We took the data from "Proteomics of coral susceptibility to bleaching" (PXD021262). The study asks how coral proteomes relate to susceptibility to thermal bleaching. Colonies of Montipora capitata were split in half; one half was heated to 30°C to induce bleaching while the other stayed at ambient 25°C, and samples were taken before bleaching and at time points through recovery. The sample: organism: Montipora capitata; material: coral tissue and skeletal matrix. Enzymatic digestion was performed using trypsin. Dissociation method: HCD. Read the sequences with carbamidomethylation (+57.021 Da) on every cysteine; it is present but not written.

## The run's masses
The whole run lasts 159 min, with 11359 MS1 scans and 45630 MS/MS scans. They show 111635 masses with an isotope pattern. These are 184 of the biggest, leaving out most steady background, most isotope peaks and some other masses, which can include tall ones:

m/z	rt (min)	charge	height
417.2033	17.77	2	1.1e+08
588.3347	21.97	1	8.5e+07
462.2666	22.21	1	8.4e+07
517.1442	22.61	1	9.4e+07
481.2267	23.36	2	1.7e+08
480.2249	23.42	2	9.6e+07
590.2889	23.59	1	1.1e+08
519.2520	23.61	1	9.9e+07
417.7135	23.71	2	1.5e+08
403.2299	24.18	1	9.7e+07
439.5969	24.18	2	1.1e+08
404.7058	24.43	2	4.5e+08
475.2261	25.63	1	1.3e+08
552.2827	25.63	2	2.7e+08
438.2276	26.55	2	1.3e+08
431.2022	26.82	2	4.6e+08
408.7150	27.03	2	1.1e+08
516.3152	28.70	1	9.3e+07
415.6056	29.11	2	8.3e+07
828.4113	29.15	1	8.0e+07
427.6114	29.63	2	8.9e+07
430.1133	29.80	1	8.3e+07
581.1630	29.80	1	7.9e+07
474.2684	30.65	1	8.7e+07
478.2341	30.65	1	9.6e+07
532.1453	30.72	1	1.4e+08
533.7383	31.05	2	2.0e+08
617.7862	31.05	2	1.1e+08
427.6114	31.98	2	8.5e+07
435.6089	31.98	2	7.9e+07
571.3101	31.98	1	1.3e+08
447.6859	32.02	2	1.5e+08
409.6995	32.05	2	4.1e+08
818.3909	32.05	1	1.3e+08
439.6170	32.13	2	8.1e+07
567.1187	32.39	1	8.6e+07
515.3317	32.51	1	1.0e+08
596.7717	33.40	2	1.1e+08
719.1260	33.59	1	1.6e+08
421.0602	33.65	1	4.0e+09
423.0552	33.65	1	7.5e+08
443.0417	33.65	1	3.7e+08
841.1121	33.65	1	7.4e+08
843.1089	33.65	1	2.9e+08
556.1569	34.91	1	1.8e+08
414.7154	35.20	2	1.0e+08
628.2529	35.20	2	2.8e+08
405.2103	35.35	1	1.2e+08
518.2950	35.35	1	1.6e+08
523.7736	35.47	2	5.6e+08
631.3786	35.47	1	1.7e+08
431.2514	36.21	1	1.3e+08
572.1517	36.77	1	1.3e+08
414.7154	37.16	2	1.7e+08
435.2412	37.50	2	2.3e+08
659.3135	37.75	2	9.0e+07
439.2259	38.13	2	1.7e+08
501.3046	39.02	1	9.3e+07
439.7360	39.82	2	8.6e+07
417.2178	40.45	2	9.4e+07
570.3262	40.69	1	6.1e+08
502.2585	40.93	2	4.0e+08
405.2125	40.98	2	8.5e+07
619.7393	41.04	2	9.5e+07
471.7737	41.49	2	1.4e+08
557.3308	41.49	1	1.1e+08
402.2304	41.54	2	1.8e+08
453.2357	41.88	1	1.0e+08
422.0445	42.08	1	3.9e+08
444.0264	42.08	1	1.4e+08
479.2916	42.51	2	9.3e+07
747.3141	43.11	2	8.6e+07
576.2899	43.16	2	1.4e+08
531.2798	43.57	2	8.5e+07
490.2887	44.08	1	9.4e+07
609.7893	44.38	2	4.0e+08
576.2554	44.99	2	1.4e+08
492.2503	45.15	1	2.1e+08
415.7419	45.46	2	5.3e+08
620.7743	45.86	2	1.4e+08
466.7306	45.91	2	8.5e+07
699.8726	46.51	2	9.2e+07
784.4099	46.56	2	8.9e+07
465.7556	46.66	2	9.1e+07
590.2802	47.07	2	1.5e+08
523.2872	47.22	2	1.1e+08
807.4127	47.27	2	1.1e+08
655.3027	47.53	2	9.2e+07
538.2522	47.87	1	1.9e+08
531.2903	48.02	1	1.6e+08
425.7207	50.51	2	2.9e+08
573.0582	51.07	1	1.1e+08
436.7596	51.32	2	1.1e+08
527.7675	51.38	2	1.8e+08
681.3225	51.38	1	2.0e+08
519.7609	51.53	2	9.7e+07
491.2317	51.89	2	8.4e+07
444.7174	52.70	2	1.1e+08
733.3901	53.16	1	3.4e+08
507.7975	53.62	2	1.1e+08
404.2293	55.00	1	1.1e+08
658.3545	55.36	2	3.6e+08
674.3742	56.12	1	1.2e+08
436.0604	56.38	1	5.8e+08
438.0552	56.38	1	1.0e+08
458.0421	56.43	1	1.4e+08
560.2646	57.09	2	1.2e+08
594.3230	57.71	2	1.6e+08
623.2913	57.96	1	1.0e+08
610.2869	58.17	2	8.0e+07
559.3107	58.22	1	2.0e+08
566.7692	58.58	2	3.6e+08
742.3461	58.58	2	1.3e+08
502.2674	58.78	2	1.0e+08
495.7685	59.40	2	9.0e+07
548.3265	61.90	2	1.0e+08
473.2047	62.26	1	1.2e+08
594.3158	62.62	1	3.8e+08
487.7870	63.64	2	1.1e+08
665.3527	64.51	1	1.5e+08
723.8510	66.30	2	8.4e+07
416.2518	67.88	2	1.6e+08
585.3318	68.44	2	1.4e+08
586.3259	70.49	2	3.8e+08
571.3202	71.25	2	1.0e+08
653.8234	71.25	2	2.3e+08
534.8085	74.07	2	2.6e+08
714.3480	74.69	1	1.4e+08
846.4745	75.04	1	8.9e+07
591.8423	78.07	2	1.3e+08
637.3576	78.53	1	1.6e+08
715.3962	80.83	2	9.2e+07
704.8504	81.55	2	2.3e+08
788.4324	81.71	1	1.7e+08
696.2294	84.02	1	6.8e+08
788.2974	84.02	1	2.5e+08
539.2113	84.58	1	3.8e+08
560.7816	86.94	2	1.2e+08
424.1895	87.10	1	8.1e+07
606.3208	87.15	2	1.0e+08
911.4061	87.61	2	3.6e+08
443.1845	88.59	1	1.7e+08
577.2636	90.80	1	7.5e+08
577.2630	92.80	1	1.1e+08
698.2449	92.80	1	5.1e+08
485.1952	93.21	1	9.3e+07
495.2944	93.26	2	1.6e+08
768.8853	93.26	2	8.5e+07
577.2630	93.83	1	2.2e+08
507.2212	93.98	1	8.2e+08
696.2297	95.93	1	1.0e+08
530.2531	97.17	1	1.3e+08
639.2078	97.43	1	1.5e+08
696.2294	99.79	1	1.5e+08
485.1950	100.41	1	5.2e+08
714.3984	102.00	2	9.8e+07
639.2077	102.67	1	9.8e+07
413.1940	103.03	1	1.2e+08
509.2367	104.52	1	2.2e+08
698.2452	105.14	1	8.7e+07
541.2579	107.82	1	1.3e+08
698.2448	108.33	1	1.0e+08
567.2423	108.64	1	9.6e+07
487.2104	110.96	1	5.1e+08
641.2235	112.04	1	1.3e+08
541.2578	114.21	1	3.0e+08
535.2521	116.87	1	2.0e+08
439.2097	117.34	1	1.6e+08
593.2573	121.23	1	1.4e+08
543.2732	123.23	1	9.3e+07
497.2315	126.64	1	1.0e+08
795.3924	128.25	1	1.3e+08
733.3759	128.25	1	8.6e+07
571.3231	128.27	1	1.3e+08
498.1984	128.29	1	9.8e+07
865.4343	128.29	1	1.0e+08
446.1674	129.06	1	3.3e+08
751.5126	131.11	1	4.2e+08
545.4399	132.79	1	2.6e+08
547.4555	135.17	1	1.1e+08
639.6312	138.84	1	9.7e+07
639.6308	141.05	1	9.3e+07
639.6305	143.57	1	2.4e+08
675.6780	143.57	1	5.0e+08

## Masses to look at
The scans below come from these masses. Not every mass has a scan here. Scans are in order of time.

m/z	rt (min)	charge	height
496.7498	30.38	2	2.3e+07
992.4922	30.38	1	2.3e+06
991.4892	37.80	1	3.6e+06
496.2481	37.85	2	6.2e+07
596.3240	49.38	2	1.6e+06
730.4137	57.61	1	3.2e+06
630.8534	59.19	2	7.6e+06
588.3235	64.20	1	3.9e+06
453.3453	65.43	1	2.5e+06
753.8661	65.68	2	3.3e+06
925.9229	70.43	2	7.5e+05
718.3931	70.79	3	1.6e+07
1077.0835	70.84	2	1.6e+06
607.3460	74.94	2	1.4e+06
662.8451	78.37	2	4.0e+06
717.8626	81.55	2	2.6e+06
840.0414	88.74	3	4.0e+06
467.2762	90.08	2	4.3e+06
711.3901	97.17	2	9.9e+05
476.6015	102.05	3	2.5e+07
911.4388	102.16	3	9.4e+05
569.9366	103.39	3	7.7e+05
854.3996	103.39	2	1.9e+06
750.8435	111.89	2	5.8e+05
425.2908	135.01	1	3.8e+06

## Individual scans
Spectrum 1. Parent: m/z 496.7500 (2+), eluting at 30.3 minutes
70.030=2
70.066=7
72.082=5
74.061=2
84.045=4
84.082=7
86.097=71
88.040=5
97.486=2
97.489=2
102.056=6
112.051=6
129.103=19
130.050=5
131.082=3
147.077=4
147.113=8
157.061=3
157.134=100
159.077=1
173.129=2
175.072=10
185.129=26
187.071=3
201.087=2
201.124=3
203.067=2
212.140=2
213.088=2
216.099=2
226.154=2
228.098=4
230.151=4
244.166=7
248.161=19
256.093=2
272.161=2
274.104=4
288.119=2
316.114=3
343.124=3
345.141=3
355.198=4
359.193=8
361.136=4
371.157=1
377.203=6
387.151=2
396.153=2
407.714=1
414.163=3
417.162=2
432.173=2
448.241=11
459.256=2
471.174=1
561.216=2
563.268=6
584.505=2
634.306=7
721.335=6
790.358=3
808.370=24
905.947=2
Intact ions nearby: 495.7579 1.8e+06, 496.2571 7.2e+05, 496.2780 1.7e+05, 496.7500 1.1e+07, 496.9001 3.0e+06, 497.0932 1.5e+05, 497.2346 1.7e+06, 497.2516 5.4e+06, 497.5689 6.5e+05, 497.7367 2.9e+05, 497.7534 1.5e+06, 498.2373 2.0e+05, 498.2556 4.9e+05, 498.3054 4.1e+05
Peptide candidates:
* AISSADAETK | 99%
Assigned peaks:
74.061: immonium T
84.045: immonium E-H2O
84.082: immonium K-NH3
86.097: immonium L/I
88.040: immonium D
102.056: immonium E
129.103: y(1)-H2O
131.082: int SA-CO
147.077: int SS-CO
147.113: y(1)
157.061: int SS-H2O
157.134: a(2)
159.077: int SA
173.129: int IS-CO
175.072: int SS
185.129: b(2)
187.071: int AD
201.087: int AE
201.124: int IS
230.151: y(2)-H2O
244.166: a(3)
248.161: y(2)
256.093: int SAD-H2O
272.161: b(3)
274.104: int SAD
316.114: int DAE
345.141: int SADA
359.193: b(4)
361.136: int SSAD
377.203: y(3)
387.151: int ADAE
417.162: int DAET
448.241: y(4)
563.268: y(5)
634.306: y(6)
721.335: y(7)
790.358: y(8)-H2O
808.370: y(8)

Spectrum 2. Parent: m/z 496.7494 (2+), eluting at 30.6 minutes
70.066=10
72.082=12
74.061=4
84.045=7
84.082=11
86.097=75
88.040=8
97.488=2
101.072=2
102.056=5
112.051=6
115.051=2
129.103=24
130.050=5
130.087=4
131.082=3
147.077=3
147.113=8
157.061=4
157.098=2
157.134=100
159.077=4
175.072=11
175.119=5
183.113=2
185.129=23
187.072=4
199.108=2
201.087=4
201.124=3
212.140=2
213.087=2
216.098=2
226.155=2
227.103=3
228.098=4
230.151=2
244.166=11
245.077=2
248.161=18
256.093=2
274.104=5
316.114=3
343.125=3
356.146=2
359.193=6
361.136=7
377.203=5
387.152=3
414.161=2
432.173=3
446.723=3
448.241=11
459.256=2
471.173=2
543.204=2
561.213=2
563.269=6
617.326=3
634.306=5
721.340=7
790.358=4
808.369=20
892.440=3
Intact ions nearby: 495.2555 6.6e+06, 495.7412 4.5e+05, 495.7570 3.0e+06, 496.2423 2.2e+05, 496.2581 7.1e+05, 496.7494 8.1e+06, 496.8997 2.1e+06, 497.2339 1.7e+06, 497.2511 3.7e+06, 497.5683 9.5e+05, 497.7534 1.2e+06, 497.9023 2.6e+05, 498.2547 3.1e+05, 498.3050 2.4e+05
The same precursor as scan 1 and at about the same time. Recurring here: that scan's y(1), y(2), y(3), y(4), y(5), y(6), y(7) and y(8).
Peptide candidates:
* AISSADAETK | 99%
Assigned peaks:
74.061: immonium T
84.045: immonium E-H2O
84.082: immonium K-NH3
86.097: immonium L/I
88.040: immonium D
102.056: immonium E
129.103: y(1)-H2O
130.087: y(1)-NH3
131.082: int SA-CO
147.077: int SS-CO
147.113: y(1)
157.061: int SS-H2O
157.134: a(2)
159.077: int SA
175.072: int SS
183.113: int IS-H2O
185.129: b(2)
187.072: int AD
201.087: int AE
201.124: int IS
230.151: y(2)-H2O
244.166: a(3)
248.161: y(2)
256.093: int SAD-H2O
274.104: int SAD
316.114: int DAE
359.193: b(4)
361.136: int SSAD
377.203: y(3)
387.152: int ADAE
448.241: y(4)
563.269: y(5)
634.306: y(6)
721.340: y(7)
790.358: y(8)-H2O
808.369: y(8)

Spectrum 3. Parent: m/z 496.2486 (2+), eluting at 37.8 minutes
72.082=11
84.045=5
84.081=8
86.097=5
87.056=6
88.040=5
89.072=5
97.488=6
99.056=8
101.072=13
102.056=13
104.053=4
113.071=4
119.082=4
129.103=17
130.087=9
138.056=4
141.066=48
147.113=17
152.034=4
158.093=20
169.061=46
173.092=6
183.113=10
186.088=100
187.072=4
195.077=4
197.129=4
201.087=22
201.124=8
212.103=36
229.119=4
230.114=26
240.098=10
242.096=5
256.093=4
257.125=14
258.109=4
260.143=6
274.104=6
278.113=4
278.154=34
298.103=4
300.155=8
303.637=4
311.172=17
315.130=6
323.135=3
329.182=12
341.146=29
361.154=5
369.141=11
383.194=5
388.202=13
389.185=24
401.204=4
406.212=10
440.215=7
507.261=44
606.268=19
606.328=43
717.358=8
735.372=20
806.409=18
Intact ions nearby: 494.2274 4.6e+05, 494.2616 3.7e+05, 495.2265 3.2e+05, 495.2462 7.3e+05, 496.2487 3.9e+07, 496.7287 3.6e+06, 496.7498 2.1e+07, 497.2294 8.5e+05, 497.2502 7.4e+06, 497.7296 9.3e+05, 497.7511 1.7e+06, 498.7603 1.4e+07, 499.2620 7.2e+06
Peptide candidates:
* ANAELSQMK | 99%
Assigned peaks:
84.045: immonium E-H2O
84.081: immonium K-NH3
86.097: immonium L/I
87.056: immonium N
101.072: immonium Q
102.056: immonium E
104.053: immonium M
129.103: y(1)-H2O
130.087: y(1)-NH3
147.113: y(1)
158.093: a(2)
169.061: b(2)-NH3
173.092: int AE-CO
183.113: int LS-H2O
186.088: b(2)
201.087: int AE
201.124: int LS
240.098: b(3)-NH3
257.125: b(3)
260.143: y(2)-H2O
278.154: y(2)
311.172: int LSQ-H2O
315.130: int NAE
329.182: int LSQ
369.141: b(4)-NH3
388.202: y(3)-H2O
389.185: y(3)-NH3
401.204: int AELS
406.212: y(3)
606.328: y(5)
717.358: y(6)-H2O
735.372: y(6)
806.409: y(7)

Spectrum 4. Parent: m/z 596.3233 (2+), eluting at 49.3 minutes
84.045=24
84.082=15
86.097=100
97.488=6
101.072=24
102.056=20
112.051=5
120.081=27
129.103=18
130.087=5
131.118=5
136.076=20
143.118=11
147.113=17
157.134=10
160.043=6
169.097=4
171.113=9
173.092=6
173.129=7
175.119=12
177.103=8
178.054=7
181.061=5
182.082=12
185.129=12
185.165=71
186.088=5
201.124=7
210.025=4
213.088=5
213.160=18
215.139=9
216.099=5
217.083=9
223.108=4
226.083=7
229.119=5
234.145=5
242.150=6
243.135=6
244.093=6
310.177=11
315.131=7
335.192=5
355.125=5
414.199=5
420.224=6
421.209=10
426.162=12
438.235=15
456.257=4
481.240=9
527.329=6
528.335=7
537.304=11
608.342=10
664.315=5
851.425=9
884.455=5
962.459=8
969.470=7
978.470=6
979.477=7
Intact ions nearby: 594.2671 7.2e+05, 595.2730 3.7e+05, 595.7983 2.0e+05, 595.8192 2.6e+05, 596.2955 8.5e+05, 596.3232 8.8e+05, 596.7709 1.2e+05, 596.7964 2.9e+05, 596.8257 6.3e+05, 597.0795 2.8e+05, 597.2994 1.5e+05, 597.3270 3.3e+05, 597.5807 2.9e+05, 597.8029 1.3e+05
Peptide candidates:
* LVSGAVEEATSK isolated at M+1 | 70%
Assigned peaks:
84.045: immonium E-H2O
84.082: immonium K-NH3
86.097: immonium L/I
102.056: immonium E
129.103: y(1)-H2O
130.087: y(1)-NH3
147.113: y(1)
185.165: a(2)
213.160: b(2)
216.099: int SGA
234.145: y(2)
335.192: y(3)
664.315: y(6)
978.470: y(10)
979.477: y(10) isotope

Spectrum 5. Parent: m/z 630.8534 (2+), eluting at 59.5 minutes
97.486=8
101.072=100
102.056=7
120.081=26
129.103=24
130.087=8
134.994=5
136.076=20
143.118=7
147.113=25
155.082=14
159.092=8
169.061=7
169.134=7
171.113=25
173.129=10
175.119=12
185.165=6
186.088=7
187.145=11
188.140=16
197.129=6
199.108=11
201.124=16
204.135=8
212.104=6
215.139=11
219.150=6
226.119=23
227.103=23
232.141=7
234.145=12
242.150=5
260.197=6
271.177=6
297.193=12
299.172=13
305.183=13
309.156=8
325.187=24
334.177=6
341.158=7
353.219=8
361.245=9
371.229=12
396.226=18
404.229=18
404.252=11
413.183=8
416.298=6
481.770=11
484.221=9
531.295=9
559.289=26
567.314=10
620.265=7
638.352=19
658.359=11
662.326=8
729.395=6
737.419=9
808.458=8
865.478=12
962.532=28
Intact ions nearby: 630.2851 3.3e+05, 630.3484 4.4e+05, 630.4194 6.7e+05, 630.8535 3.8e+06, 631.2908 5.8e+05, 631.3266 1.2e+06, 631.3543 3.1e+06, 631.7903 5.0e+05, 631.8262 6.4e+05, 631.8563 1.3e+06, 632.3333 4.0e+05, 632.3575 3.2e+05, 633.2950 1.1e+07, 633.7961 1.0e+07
Peptide candidates:
* IGQPGAVAYVASK | 99%
Assigned peaks:
101.072: immonium Q
129.103: y(1)-H2O
130.087: y(1)-NH3
136.076: immonium Y
143.118: a(2)
147.113: y(1)
171.113: b(2)
226.119: int PGA
234.145: y(2)
242.150: int AVA
271.177: a(3)
299.172: b(3)
305.183: y(3)
325.187: int PGAV
334.177: int VAY
396.226: b(4)
404.252: y(4)
481.770: y(10)(2+)
559.289: int PGAVAY
567.314: y(5)
638.352: y(6)
737.419: y(7)
808.458: y(8)
865.478: y(9)
962.532: y(10)

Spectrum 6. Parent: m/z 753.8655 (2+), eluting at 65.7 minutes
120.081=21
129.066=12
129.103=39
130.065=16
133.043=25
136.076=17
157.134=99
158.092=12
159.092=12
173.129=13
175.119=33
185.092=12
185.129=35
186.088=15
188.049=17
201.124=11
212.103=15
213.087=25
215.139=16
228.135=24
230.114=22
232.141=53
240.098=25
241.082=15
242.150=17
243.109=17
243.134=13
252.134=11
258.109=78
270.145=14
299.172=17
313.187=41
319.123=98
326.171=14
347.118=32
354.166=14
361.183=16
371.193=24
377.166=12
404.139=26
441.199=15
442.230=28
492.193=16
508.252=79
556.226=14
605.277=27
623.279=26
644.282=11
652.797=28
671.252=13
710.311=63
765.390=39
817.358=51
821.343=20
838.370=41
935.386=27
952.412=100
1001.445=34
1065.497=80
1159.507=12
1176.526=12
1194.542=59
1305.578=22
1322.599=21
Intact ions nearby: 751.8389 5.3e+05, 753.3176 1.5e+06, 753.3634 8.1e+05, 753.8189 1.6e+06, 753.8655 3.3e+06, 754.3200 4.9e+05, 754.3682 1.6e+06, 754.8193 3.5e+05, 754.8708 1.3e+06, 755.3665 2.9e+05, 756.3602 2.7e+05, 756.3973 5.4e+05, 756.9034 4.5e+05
Peptide candidates:
* AIQELNQSDFEGR | 99%
Assigned peaks:
120.081: immonium F
157.134: a(2)
158.092: y(1)-NH3
175.119: y(1)
185.129: b(2)
215.139: int EL-CO
228.135: int LN
230.114: int QE-CO
232.141: y(2)
240.098: int QE-H2O
242.150: int IQ
243.109: int NQ
243.134: int EL
258.109: int QE
313.187: b(3)
361.183: y(3)
371.193: int IQE
442.230: b(4)
508.252: y(4)
623.279: y(5)
652.797: y(11)-H2O(2+)
710.311: y(6)
821.343: y(7)-NH3
838.370: y(7)
935.386: y(8)-NH3
952.412: y(8)
1065.497: y(9)
1176.526: y(10)-H2O
1194.542: y(10)
1305.578: y(11)-NH3
1322.599: y(11)

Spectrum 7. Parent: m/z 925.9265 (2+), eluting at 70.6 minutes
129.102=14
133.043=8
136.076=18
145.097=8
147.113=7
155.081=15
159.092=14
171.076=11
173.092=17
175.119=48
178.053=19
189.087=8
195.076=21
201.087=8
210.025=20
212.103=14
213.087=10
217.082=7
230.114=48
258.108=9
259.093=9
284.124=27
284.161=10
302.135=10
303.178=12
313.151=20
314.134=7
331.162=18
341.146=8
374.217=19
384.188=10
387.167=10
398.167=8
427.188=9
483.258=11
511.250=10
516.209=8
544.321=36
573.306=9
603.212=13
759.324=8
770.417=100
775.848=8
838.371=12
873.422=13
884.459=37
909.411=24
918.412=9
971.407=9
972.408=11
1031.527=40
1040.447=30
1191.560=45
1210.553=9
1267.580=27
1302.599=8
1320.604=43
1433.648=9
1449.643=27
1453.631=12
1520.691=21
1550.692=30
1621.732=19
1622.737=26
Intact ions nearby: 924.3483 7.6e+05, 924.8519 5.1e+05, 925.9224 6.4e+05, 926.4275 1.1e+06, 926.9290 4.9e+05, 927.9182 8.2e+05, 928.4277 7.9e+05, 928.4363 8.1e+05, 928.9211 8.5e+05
Peptide candidates:
* TQTAEECFNPEGLAQR | 99%
Assigned peaks:
133.043: immonium C(cam)
145.097: int TA-CO
155.081: int TA-H2O
173.092: int TA
175.119: y(1)
201.087: int AE
212.103: b(2)-H2O
213.087: b(2)-NH3
230.114: b(2)
259.093: int EE
284.124: int PEG
302.135: int TAE
303.178: y(2)
313.151: b(3)-H2O
314.134: b(3)-NH3
331.162: b(3)
341.146: int NPE
374.217: y(3)
384.188: b(4)-H2O
398.167: int NPEG
544.321: y(5)
770.417: y(7)
884.459: y(8)
1031.527: y(9)
1191.560: y(10)
1302.599: y(11)-H2O
1320.604: y(11)
1449.643: y(12)
1520.691: y(13)
1621.732: y(14)
1622.737: y(14) isotope

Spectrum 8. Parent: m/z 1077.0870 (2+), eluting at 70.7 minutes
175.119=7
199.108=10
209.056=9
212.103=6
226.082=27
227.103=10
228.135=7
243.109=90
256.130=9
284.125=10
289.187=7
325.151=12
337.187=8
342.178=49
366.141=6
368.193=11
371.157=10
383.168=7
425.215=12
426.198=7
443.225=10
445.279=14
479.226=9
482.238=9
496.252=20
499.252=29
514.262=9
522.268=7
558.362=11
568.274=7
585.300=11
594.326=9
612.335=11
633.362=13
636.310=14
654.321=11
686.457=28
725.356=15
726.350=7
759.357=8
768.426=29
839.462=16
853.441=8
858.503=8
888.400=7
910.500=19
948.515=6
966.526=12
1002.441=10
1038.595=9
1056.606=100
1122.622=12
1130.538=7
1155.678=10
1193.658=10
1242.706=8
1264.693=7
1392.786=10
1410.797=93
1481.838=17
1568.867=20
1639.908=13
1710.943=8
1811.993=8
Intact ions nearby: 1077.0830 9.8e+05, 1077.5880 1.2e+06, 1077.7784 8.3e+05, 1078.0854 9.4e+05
Peptide candidates:
* NQVTAASAPASVPTGDKIGVAAK | 99%
Assigned peaks:
199.108: int PT
226.082: b(2)-NH3
228.135: int QV
243.109: b(2)
256.130: int SAP
289.187: y(3)
325.151: b(3)-NH3
342.178: b(3)
371.157: int PTGD
425.215: b(4)-H2O
426.198: b(4)-NH3
443.225: b(4)
445.279: y(5)
496.252: b(5)-H2O
499.252: int PTGDK
514.262: b(5)
558.362: y(6)
568.274: b(6)-NH3
585.300: b(6)
612.335: int PTGDKI
654.321: b(7)-H2O
686.457: y(7)
725.356: b(8)-H2O
858.503: y(9)
1038.595: y(11)-H2O
1056.606: y(11)
1155.678: y(12)
1242.706: y(13)
1392.786: y(15)-H2O
1410.797: y(15)
1481.838: y(16)
1568.867: y(17)
1639.908: y(18)
1710.943: y(19)
1811.993: y(20)

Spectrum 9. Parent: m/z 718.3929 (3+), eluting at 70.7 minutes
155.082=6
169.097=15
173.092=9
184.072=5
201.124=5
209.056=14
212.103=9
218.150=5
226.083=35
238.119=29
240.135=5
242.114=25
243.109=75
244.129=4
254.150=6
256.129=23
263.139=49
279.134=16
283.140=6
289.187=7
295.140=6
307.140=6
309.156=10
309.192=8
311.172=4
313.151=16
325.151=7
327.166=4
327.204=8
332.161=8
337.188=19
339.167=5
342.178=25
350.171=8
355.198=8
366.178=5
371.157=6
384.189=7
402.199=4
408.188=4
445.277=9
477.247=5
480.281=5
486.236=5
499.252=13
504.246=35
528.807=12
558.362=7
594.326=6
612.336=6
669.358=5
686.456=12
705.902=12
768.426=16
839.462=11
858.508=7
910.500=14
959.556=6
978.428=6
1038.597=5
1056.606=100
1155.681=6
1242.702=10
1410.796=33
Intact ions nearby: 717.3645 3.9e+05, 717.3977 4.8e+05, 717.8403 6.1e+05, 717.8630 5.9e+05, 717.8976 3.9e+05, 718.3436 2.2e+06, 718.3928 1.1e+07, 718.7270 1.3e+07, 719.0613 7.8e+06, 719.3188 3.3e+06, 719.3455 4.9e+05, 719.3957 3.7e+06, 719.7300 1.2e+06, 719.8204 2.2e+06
The same neutral mass as scan 8, at another charge and at about the same time. The peaks in common include scan 8's y(5), y(6), y(7), y(9), y(11), y(12), y(13) and y(15).
Peptide candidates:
* NQVTAASAPASVPTGDKIGVAAK | 99%
Assigned peaks:
155.082: int TA-H2O
169.097: int AP
173.092: int TA
201.124: y(2)-NH3
218.150: y(2)
226.083: b(2)-NH3
238.119: int SAP-H2O
240.135: int APA
243.109: b(2)
244.129: int DK
256.129: int SAP
289.187: y(3)
325.151: b(3)-NH3
327.166: int ASAP
342.178: b(3)
355.198: int PASV
371.157: int PTGD
402.199: int TGDK
445.277: y(5)
480.281: y(10)(2+)
499.252: int PTGDK
528.807: y(11)(2+)
558.362: y(6)
612.336: int PTGDKI
686.456: y(7)
705.902: y(15)(2+)
858.508: y(9)
959.556: y(10)
1038.597: y(11)-H2O
1056.606: y(11)
1155.681: y(12)
1242.702: y(13)
1410.796: y(15)

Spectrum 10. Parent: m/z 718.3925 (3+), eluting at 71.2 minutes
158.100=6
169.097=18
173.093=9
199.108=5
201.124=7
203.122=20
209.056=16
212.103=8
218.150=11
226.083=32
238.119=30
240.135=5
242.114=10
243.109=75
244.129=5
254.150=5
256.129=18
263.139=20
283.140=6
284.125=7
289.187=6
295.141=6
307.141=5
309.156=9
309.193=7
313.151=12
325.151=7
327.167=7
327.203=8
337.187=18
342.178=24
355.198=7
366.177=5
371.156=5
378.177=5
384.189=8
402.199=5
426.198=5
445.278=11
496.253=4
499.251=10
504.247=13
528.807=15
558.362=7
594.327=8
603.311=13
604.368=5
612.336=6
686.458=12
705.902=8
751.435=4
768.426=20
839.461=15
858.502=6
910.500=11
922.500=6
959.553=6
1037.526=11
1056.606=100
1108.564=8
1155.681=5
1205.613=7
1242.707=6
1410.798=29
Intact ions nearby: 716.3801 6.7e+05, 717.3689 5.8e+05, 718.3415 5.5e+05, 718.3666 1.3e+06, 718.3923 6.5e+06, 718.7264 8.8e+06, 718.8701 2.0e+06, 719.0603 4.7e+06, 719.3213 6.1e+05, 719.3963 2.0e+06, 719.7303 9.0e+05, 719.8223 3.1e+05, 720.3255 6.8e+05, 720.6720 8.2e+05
Same precursor as scan 9 and at about the same time. Recurring here: that scan's y(9), y(10), y(11), y(11)(2+), y(12), y(13), y(15) and y(15)(2+).
Peptide candidates:
* NQVTAASAPASVPTGDKIGVAAK | 99%
Assigned peaks:
169.097: int AP
173.093: int TA
199.108: int PT
201.124: y(2)-NH3
218.150: y(2)
226.083: b(2)-NH3
238.119: int SAP-H2O
240.135: int APA
243.109: b(2)
244.129: int DK
256.129: int SAP
289.187: y(3)
325.151: b(3)-NH3
327.167: int ASAP
342.178: b(3)
355.198: int PASV
371.156: int PTGD
402.199: int TGDK
426.198: b(4)-NH3
445.278: y(5)
496.253: b(5)-H2O
499.251: int PTGDK
528.807: y(11)(2+)
558.362: y(6)
612.336: int PTGDKI
686.458: y(7)
705.902: y(15)(2+)
858.502: y(9)
959.553: y(10)
1056.606: y(11)
1155.681: y(12)
1242.707: y(13)
1410.798: y(15)

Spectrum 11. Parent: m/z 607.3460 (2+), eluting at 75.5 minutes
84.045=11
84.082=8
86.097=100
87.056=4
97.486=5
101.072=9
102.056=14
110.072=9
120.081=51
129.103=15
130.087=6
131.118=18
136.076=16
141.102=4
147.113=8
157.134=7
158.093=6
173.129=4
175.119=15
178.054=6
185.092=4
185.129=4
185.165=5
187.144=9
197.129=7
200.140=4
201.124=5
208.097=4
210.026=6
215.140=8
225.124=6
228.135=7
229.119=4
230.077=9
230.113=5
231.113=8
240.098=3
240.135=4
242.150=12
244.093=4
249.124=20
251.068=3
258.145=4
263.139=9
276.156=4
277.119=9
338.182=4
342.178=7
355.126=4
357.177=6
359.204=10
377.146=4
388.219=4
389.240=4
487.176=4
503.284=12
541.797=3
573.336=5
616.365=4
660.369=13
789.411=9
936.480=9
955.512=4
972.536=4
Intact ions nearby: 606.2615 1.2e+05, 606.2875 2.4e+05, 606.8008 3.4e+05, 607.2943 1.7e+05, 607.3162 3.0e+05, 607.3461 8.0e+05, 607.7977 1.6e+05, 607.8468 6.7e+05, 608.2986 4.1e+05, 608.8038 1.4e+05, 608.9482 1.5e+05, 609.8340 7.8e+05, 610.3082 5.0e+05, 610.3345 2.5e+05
Peptide candidates:
* LQQDLINLEK | 95%
Assigned peaks:
84.045: immonium E-H2O
84.082: immonium K-NH3
86.097: immonium L/I
87.056: immonium N
101.072: immonium Q
102.056: immonium E
129.103: y(1)-H2O
130.087: y(1)-NH3
147.113: y(1)
225.124: b(2)-NH3
242.150: b(2)
258.145: y(2)-H2O
276.156: y(2)
357.177: int QDL
389.240: y(3)
503.284: y(4)
541.797: y(9)-H2O(2+)
616.365: y(5)
955.512: y(8)-NH3
972.536: y(8)

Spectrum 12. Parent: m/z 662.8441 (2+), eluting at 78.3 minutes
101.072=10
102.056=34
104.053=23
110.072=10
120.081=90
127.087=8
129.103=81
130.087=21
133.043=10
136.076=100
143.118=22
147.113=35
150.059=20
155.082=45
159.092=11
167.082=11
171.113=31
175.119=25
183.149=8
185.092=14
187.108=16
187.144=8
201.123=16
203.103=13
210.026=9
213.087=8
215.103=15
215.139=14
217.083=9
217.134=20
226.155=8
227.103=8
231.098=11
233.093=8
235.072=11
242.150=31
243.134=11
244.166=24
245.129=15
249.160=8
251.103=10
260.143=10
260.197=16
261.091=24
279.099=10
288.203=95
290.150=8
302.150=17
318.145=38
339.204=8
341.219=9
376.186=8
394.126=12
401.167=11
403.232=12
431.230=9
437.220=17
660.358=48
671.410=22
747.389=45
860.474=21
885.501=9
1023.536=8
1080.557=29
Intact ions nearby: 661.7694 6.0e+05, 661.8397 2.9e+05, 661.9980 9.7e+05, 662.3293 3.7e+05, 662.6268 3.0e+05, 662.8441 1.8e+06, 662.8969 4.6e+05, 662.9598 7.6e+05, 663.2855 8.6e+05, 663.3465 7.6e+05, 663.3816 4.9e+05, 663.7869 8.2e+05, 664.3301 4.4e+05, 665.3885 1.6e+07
Peptide candidates:
* FPGYISPSSELK | 50%
* FPGYISPSSEIK | 50%
These differ only by I and L, which have the same mass.
Assigned peaks, assuming the first:
102.056: immonium E
120.081: immonium F
129.103: y(1)-H2O
130.087: y(1)-NH3
136.076: immonium Y
147.113: y(1)
217.134: a(2)
245.129: b(2)
260.197: y(2)
302.150: b(3)
318.145: int PGY
401.167: int PSSE
431.230: int PGYI
660.358: y(6)
747.389: y(7)
860.474: y(8)
1023.536: y(9)
1080.557: y(10)

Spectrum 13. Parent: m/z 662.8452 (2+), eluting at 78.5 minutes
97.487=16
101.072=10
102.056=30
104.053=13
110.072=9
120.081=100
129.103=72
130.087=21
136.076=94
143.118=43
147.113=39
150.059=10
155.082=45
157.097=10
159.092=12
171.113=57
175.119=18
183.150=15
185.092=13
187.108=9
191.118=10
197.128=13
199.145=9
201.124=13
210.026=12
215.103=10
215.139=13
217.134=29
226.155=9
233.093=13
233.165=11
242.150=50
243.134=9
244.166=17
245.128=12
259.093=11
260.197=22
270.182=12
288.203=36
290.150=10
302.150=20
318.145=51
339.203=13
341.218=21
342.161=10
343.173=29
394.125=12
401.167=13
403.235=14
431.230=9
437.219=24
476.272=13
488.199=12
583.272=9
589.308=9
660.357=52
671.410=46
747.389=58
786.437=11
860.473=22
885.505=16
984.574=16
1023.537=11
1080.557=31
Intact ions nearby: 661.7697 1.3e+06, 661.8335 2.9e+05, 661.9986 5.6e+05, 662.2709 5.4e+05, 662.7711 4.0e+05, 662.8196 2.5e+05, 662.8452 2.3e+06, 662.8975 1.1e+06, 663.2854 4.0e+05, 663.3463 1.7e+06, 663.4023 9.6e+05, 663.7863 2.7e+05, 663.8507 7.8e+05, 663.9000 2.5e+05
Peptide candidates:
* FPGYISPSSELK | 50%
* FPGYISPSSEIK | 50%
These differ only by I and L, which have the same mass.
Assigned peaks, assuming the first:
102.056: immonium E
120.081: immonium F
129.103: y(1)-H2O
130.087: y(1)-NH3
136.076: immonium Y
147.113: y(1)
217.134: a(2)
245.128: b(2)
260.197: y(2)
302.150: b(3)
318.145: int PGY
401.167: int PSSE
431.230: int PGYI
476.272: y(4)
589.308: y(11)(2+)
660.357: y(6)
747.389: y(7)
860.473: y(8)
1023.537: y(9)
1080.557: y(10)

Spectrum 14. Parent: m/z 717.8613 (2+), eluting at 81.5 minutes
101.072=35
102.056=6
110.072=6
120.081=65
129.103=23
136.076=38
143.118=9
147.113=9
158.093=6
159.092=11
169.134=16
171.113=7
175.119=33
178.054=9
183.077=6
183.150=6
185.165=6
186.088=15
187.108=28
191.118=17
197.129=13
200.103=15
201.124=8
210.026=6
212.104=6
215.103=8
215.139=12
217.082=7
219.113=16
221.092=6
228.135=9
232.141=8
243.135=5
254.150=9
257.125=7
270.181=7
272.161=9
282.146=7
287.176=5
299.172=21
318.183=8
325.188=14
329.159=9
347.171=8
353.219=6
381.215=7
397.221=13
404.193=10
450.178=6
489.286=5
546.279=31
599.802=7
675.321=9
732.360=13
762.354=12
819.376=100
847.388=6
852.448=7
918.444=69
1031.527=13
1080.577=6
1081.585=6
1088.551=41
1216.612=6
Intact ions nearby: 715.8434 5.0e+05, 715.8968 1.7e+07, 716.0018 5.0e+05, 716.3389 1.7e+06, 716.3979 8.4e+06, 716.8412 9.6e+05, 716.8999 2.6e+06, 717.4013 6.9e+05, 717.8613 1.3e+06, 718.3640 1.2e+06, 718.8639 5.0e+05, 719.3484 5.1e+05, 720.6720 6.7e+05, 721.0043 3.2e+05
Peptide candidates:
* FAQGLVGSEGAWGR | 99%
Assigned peaks:
101.072: immonium Q
102.056: immonium E
120.081: immonium F
143.118: int GL-CO
158.093: y(1)-NH3
159.092: immonium W
171.113: int GL
175.119: y(1)
186.088: int QG
191.118: a(2)
200.103: int AQ
217.082: int SE
219.113: b(2)
232.141: y(2)
257.125: int AQG
270.181: int GLV
299.172: int QGL
329.159: b(3)-H2O
347.171: b(3)
404.193: b(4)
546.279: y(5)
599.802: y(12)-H2O(2+)
675.321: y(6)
762.354: y(7)
819.376: y(8)
918.444: y(9)
1031.527: y(10)
1088.551: y(11)
1216.612: y(12)

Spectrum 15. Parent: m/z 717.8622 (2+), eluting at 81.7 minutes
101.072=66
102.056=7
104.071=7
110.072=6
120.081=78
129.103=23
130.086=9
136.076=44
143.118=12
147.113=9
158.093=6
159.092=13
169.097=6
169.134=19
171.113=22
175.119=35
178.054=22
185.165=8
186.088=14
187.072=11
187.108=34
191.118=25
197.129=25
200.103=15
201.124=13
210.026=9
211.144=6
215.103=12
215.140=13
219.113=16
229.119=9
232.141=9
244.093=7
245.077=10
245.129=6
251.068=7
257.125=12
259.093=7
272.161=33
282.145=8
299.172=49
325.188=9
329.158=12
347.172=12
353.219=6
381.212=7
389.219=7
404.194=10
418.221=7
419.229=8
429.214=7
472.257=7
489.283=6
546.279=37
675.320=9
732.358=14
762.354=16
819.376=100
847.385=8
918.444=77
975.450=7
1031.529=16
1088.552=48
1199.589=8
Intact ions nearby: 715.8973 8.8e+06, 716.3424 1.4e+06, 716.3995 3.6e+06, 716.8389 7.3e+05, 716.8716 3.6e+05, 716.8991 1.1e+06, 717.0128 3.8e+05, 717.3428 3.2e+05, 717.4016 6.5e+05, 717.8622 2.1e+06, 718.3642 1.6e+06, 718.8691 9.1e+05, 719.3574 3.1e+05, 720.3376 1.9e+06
Same precursor as scan 14 and at about the same time. Recurring here: that scan's y(2), y(5), y(6), y(7), y(8), y(9), y(10) and y(11).
Peptide candidates:
* FAQGLVGSEGAWGR | 99%
Assigned peaks:
101.072: immonium Q
102.056: immonium E
120.081: immonium F
143.118: int GL-CO
158.093: y(1)-NH3
159.092: immonium W
171.113: int GL
175.119: y(1)
186.088: int QG
187.072: int EG
191.118: a(2)
200.103: int AQ
219.113: b(2)
232.141: y(2)
257.125: int AQG
299.172: int QGL
329.158: b(3)-H2O
347.172: b(3)
404.194: b(4)
418.221: y(3)
546.279: y(5)
675.320: y(6)
762.354: y(7)
819.376: y(8)
918.444: y(9)
1031.529: y(10)
1088.552: y(11)
1199.589: y(12)-NH3

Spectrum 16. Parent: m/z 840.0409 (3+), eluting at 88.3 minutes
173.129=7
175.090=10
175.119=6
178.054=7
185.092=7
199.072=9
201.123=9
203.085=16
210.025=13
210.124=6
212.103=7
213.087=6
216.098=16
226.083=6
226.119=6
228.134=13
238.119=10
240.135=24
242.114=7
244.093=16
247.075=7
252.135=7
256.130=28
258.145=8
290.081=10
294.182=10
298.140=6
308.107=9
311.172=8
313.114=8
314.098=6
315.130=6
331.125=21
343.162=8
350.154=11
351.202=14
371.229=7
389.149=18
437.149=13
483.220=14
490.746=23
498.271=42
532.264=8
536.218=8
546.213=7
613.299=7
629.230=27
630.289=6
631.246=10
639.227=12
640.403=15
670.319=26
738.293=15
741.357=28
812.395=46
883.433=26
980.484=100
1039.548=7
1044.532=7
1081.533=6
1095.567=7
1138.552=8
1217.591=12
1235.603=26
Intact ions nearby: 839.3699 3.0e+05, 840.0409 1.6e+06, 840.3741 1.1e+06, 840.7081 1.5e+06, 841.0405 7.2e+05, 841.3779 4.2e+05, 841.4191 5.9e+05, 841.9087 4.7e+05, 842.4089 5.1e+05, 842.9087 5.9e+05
Peptide candidates:
* MAFCEVSQDQSPGTPAAAGDFGFK | 99%
Assigned peaks:
175.090: a(2)
185.092: int SP
203.085: b(2)
216.098: int SQ
238.119: int PGT-H2O
240.135: int PAA
242.114: int SPG
244.093: int QD
256.130: int PGT
290.081: int CE
294.182: y(2)
308.107: int FC
311.172: int PAAA
313.114: int SQD-H2O
315.130: int AAGD
331.125: int SQD
343.162: int SPGT
350.154: b(3)
351.202: y(3)
389.149: int CEV
437.149: int FCE
483.220: int PAAAGD
490.746: y(10)(2+)
498.271: y(4)
532.264: y(11)-H2O(2+)
536.218: int FCEV
613.299: y(5)
639.227: b(5)
670.319: y(6)
738.293: b(6)
741.357: y(7)
812.395: y(8)
883.433: y(9)
980.484: y(10)
1081.533: y(11)
1138.552: y(12)
1217.591: y(13)-H2O
1235.603: y(13)

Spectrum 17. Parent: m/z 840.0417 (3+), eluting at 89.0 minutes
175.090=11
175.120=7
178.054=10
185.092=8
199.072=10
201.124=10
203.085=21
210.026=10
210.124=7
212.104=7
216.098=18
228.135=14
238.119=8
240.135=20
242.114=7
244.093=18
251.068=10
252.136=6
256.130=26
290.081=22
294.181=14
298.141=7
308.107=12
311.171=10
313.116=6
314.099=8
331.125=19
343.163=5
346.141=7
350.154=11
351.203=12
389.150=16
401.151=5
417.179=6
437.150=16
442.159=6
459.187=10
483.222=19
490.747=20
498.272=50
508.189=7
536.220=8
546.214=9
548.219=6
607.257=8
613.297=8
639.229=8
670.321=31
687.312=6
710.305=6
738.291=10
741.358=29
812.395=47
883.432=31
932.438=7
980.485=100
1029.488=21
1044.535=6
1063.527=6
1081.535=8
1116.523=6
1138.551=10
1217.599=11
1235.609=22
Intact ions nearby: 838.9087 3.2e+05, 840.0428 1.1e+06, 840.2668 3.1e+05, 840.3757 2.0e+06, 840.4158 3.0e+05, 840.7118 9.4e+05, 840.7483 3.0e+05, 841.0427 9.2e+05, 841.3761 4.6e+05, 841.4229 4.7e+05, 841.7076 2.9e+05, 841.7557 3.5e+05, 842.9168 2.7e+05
Same precursor as scan 16. Shared peaks include scan 16's y(7), y(8), y(9), y(10), y(10)(2+), y(11), y(12) and y(13).
Peptide candidates:
* MAFCEVSQDQSPGTPAAAGDFGFK | 99%
Assigned peaks:
175.090: a(2)
185.092: int SP
203.085: b(2)
216.098: int SQ
238.119: int PGT-H2O
240.135: int PAA
242.114: int SPG
244.093: int QD
256.130: int PGT
290.081: int CE
294.181: y(2)
308.107: int FC
311.171: int PAAA
313.116: int SQD-H2O
331.125: int SQD
343.163: int SPGT
350.154: b(3)
351.203: y(3)
389.150: int CEV
437.150: int FCE
459.187: int SQDQ
483.222: int PAAAGD
490.747: y(10)(2+)
498.272: y(4)
508.189: int AFCE
536.220: int FCEV
613.297: y(5)
639.229: b(5)
670.321: y(6)
710.305: a(6)
738.291: b(6)
741.358: y(7)
812.395: y(8)
883.432: y(9)
980.485: y(10)
1063.527: y(11)-H2O
1081.535: y(11)
1138.551: y(12)
1217.599: y(13)-H2O
1235.609: y(13)

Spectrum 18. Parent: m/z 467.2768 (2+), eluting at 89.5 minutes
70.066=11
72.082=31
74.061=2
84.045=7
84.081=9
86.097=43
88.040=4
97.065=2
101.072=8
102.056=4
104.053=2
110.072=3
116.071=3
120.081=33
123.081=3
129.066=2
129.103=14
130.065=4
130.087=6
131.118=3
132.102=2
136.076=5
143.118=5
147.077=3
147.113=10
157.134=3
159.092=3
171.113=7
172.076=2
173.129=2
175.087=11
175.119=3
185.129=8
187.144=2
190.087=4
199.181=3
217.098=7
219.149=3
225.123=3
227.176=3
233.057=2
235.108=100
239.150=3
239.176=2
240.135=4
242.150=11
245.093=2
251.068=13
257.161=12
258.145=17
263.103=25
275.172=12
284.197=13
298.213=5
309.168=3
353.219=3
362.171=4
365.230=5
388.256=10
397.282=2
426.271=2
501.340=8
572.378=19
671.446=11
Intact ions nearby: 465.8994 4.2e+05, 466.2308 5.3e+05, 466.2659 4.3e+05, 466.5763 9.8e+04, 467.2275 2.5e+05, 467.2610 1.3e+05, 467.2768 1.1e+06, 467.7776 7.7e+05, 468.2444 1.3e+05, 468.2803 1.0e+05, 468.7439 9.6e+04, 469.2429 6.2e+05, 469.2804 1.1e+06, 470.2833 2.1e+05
Peptide candidates:
* DFVAILQK | 50%
* DFVALLQK | 50%
These differ only by I and L, which have the same mass.
Assigned peaks, assuming the first:
72.082: immonium V
84.045: immonium Q-NH3
84.081: immonium K-NH3
86.097: immonium L/I
88.040: a(1)
101.072: immonium Q
120.081: immonium F
129.103: y(1)-H2O
130.087: y(1)-NH3
143.118: int VA-CO
147.113: y(1)
157.134: int AI-CO
171.113: int VA
185.129: int AI
199.181: int IL-CO
227.176: int IL
235.108: a(2)
242.150: int LQ
245.093: b(2)-H2O
257.161: y(2)-H2O
258.145: y(2)-NH3
263.103: b(2)
275.172: y(2)
284.197: int VAI
298.213: int AIL
362.171: b(3)
388.256: y(3)
397.282: int VAIL
426.271: int AILQ
501.340: y(4)
572.378: y(5)
671.446: y(6)

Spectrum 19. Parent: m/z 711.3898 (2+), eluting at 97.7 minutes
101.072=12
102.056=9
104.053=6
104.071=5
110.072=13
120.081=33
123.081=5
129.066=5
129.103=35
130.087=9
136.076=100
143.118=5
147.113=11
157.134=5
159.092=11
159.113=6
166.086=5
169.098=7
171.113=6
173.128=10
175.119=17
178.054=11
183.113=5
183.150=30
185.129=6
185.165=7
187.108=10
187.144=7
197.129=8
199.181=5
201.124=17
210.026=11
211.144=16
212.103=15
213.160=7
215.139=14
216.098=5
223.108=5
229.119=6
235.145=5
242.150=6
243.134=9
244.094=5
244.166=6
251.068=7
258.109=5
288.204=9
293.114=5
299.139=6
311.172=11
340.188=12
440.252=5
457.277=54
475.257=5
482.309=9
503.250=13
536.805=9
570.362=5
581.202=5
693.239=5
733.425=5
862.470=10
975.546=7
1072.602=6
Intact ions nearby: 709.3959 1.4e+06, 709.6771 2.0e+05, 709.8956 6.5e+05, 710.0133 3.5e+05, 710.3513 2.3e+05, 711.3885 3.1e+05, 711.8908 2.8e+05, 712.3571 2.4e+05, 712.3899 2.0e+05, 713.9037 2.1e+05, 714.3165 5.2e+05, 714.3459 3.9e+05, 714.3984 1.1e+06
Peptide candidates:
* VSYPLEYIPNVK | 99%
Assigned peaks:
102.056: immonium E
129.103: y(1)-H2O
130.087: y(1)-NH3
136.076: immonium Y
147.113: y(1)
159.113: a(2)
169.098: b(2)-H2O
187.108: b(2)
311.172: int PNV
340.188: int PLE
440.252: y(4)-NH3
457.277: y(4)
503.250: int YPLE
536.805: y(9)(2+)
570.362: y(5)
733.425: y(6)
862.470: y(7)
975.546: y(8)
1072.602: y(9)

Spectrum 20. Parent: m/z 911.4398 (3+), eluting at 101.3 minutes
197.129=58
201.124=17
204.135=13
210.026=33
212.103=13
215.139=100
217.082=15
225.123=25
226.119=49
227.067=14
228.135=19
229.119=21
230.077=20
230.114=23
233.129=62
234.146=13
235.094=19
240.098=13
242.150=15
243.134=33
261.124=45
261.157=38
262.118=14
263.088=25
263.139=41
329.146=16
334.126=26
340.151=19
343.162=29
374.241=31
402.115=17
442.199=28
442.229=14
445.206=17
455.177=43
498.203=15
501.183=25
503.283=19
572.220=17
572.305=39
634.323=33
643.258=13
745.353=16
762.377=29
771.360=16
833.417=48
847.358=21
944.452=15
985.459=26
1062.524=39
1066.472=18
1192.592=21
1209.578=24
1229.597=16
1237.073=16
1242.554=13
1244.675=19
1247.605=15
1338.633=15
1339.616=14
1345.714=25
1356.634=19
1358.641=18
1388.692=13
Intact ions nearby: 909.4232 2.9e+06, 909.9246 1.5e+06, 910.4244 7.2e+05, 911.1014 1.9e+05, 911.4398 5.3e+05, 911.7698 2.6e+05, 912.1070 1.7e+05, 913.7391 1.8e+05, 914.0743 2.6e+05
Peptide candidates:
* ELDDLNERLEEQGGATQAQMELNK isolated at M+1 | 99%
Assigned peaks:
201.124: int LD-CO
212.103: int TQ-H2O
215.139: a(2)
225.123: b(2)-H2O
228.135: int LN
229.119: int LD
230.114: int TQ
243.134: b(2)
261.157: y(2)
340.151: b(3)-H2O
343.162: int DLN
374.241: y(3)
455.177: b(4)-H2O
503.283: y(4)
634.323: y(5)
745.353: y(6)-NH3
762.377: y(6)
771.360: b(13)(2+)
833.417: y(7)
944.452: y(8)-NH3
985.459: b(8)
1062.524: y(9)
1209.578: b(10)-H2O
1229.597: y(12)-H2O
1247.605: y(12)
1356.634: b(11)
1358.641: y(13)-NH3

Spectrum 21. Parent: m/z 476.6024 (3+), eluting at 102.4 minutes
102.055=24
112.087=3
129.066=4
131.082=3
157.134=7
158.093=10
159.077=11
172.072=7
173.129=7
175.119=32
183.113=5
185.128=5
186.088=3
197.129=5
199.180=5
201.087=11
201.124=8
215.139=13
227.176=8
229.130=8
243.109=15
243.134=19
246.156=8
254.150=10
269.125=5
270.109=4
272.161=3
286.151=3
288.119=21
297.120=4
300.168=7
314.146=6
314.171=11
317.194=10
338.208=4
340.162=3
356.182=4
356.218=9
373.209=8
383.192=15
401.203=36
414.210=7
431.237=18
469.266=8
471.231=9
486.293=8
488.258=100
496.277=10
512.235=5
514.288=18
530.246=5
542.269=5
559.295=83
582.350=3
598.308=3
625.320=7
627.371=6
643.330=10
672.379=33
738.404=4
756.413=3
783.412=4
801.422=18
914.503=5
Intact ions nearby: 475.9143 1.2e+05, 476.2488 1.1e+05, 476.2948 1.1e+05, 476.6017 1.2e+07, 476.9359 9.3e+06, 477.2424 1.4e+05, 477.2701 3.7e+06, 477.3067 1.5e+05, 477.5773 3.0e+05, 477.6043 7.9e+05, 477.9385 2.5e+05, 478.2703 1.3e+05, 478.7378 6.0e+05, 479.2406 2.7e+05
Peptide candidates: unassigned

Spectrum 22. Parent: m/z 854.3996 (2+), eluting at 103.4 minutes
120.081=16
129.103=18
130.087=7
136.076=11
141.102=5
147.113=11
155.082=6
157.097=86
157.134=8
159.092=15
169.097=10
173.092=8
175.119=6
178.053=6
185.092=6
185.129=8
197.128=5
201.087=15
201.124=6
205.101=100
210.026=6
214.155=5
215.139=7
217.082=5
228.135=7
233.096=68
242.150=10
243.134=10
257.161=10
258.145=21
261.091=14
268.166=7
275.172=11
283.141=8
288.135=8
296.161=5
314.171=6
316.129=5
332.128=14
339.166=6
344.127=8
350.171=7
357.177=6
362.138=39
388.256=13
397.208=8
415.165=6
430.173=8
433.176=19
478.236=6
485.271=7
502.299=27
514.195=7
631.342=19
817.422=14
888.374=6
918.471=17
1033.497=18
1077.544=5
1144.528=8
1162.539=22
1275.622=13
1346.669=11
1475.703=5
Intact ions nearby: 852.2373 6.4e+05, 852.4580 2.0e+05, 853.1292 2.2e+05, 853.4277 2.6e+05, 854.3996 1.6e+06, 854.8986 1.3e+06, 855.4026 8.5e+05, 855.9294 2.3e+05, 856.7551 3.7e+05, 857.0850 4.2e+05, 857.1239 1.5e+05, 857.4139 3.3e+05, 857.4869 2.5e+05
Peptide candidates:
* TMEALEDTWENLQK | 99%
Assigned peaks:
129.103: y(1)-H2O
130.087: y(1)-NH3
147.113: y(1)
157.134: int AL-CO
159.092: immonium W
173.092: int EA-CO
185.129: int AL
201.087: int EA
205.101: a(2)
214.155: int LQ-CO
215.139: int LE-CO
217.082: int DT
228.135: int NL
233.096: b(2)
242.150: int LQ
243.134: int LE
257.161: y(2)-H2O
258.145: y(2)-NH3
261.091: int ME
275.172: y(2)
288.135: int TW
296.161: int EAL-H2O
314.171: int EAL
316.129: int WE
332.128: int MEA
339.166: int ENL-H2O
344.127: b(3)-H2O
357.177: int ENL
362.138: b(3)
388.256: y(3)
415.165: b(4)-H2O
430.173: int WEN
433.176: b(4)
485.271: y(4)-NH3
502.299: y(4)
631.342: y(5)
817.422: y(6)
918.471: y(7)
1033.497: y(8)
1144.528: y(9)-H2O
1162.539: y(9)
1275.622: y(10)
1346.669: y(11)
1475.703: y(12)

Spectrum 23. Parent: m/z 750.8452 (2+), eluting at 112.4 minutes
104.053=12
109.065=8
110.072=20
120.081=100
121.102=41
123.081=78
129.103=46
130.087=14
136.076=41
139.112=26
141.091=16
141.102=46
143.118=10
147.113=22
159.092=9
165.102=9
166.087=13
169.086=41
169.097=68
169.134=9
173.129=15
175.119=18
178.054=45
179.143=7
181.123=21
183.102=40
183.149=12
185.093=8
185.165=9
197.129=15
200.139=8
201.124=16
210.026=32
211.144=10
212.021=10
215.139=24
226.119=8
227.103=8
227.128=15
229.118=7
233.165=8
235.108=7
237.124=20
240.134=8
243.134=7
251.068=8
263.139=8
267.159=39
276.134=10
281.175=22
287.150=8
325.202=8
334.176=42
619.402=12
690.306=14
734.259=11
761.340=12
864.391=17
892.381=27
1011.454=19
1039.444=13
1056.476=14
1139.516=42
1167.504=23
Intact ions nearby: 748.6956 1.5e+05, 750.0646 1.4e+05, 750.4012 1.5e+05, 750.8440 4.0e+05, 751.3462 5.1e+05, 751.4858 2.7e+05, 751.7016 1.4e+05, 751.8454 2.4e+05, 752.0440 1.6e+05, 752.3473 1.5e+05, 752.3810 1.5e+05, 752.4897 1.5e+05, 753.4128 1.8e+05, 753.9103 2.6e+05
Peptide candidates:
* FRCPEAMFQPAF | 99%
Assigned peaks:
104.053: immonium M
120.081: immonium F
166.087: y(1)
237.124: y(2)
287.150: b(2)-NH3
334.176: y(3)
690.306: b(5)
761.340: b(6)
864.391: a(7)
892.381: b(7)
1011.454: a(8)
1039.444: b(8)
1139.516: a(9)
1167.504: b(9)

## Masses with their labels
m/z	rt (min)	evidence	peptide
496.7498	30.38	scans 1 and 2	AISSADAETK
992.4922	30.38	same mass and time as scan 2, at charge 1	AISSADAETK
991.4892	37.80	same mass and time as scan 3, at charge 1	ANAELSQMK
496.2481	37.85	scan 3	ANAELSQMK
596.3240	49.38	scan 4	LVSGAVEEATSK isolated at M+1 (uncertain)
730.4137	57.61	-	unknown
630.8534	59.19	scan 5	IGQPGAVAYVASK
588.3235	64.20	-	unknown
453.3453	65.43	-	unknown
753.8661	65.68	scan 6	AIQELNQSDFEGR
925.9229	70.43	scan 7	TQTAEECFNPEGLAQR
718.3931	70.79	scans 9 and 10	NQVTAASAPASVPTGDKIGVAAK
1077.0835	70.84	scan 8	NQVTAASAPASVPTGDKIGVAAK
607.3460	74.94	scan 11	LQQDLINLEK
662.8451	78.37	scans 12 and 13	FPGYISPSSELK (I or L uncertain)
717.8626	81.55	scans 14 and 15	FAQGLVGSEGAWGR
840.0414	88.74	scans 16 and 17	MAFCEVSQDQSPGTPAAAGDFGFK
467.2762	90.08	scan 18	DFVAILQK (I or L uncertain)
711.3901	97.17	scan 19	VSYPLEYIPNVK
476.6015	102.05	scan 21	unknown
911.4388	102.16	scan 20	ELDDLNERLEEQGGATQAQMELNK isolated at M+1
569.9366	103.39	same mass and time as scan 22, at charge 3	TMEALEDTWENLQK
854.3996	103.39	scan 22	TMEALEDTWENLQK
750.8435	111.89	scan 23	FRCPEAMFQPAF
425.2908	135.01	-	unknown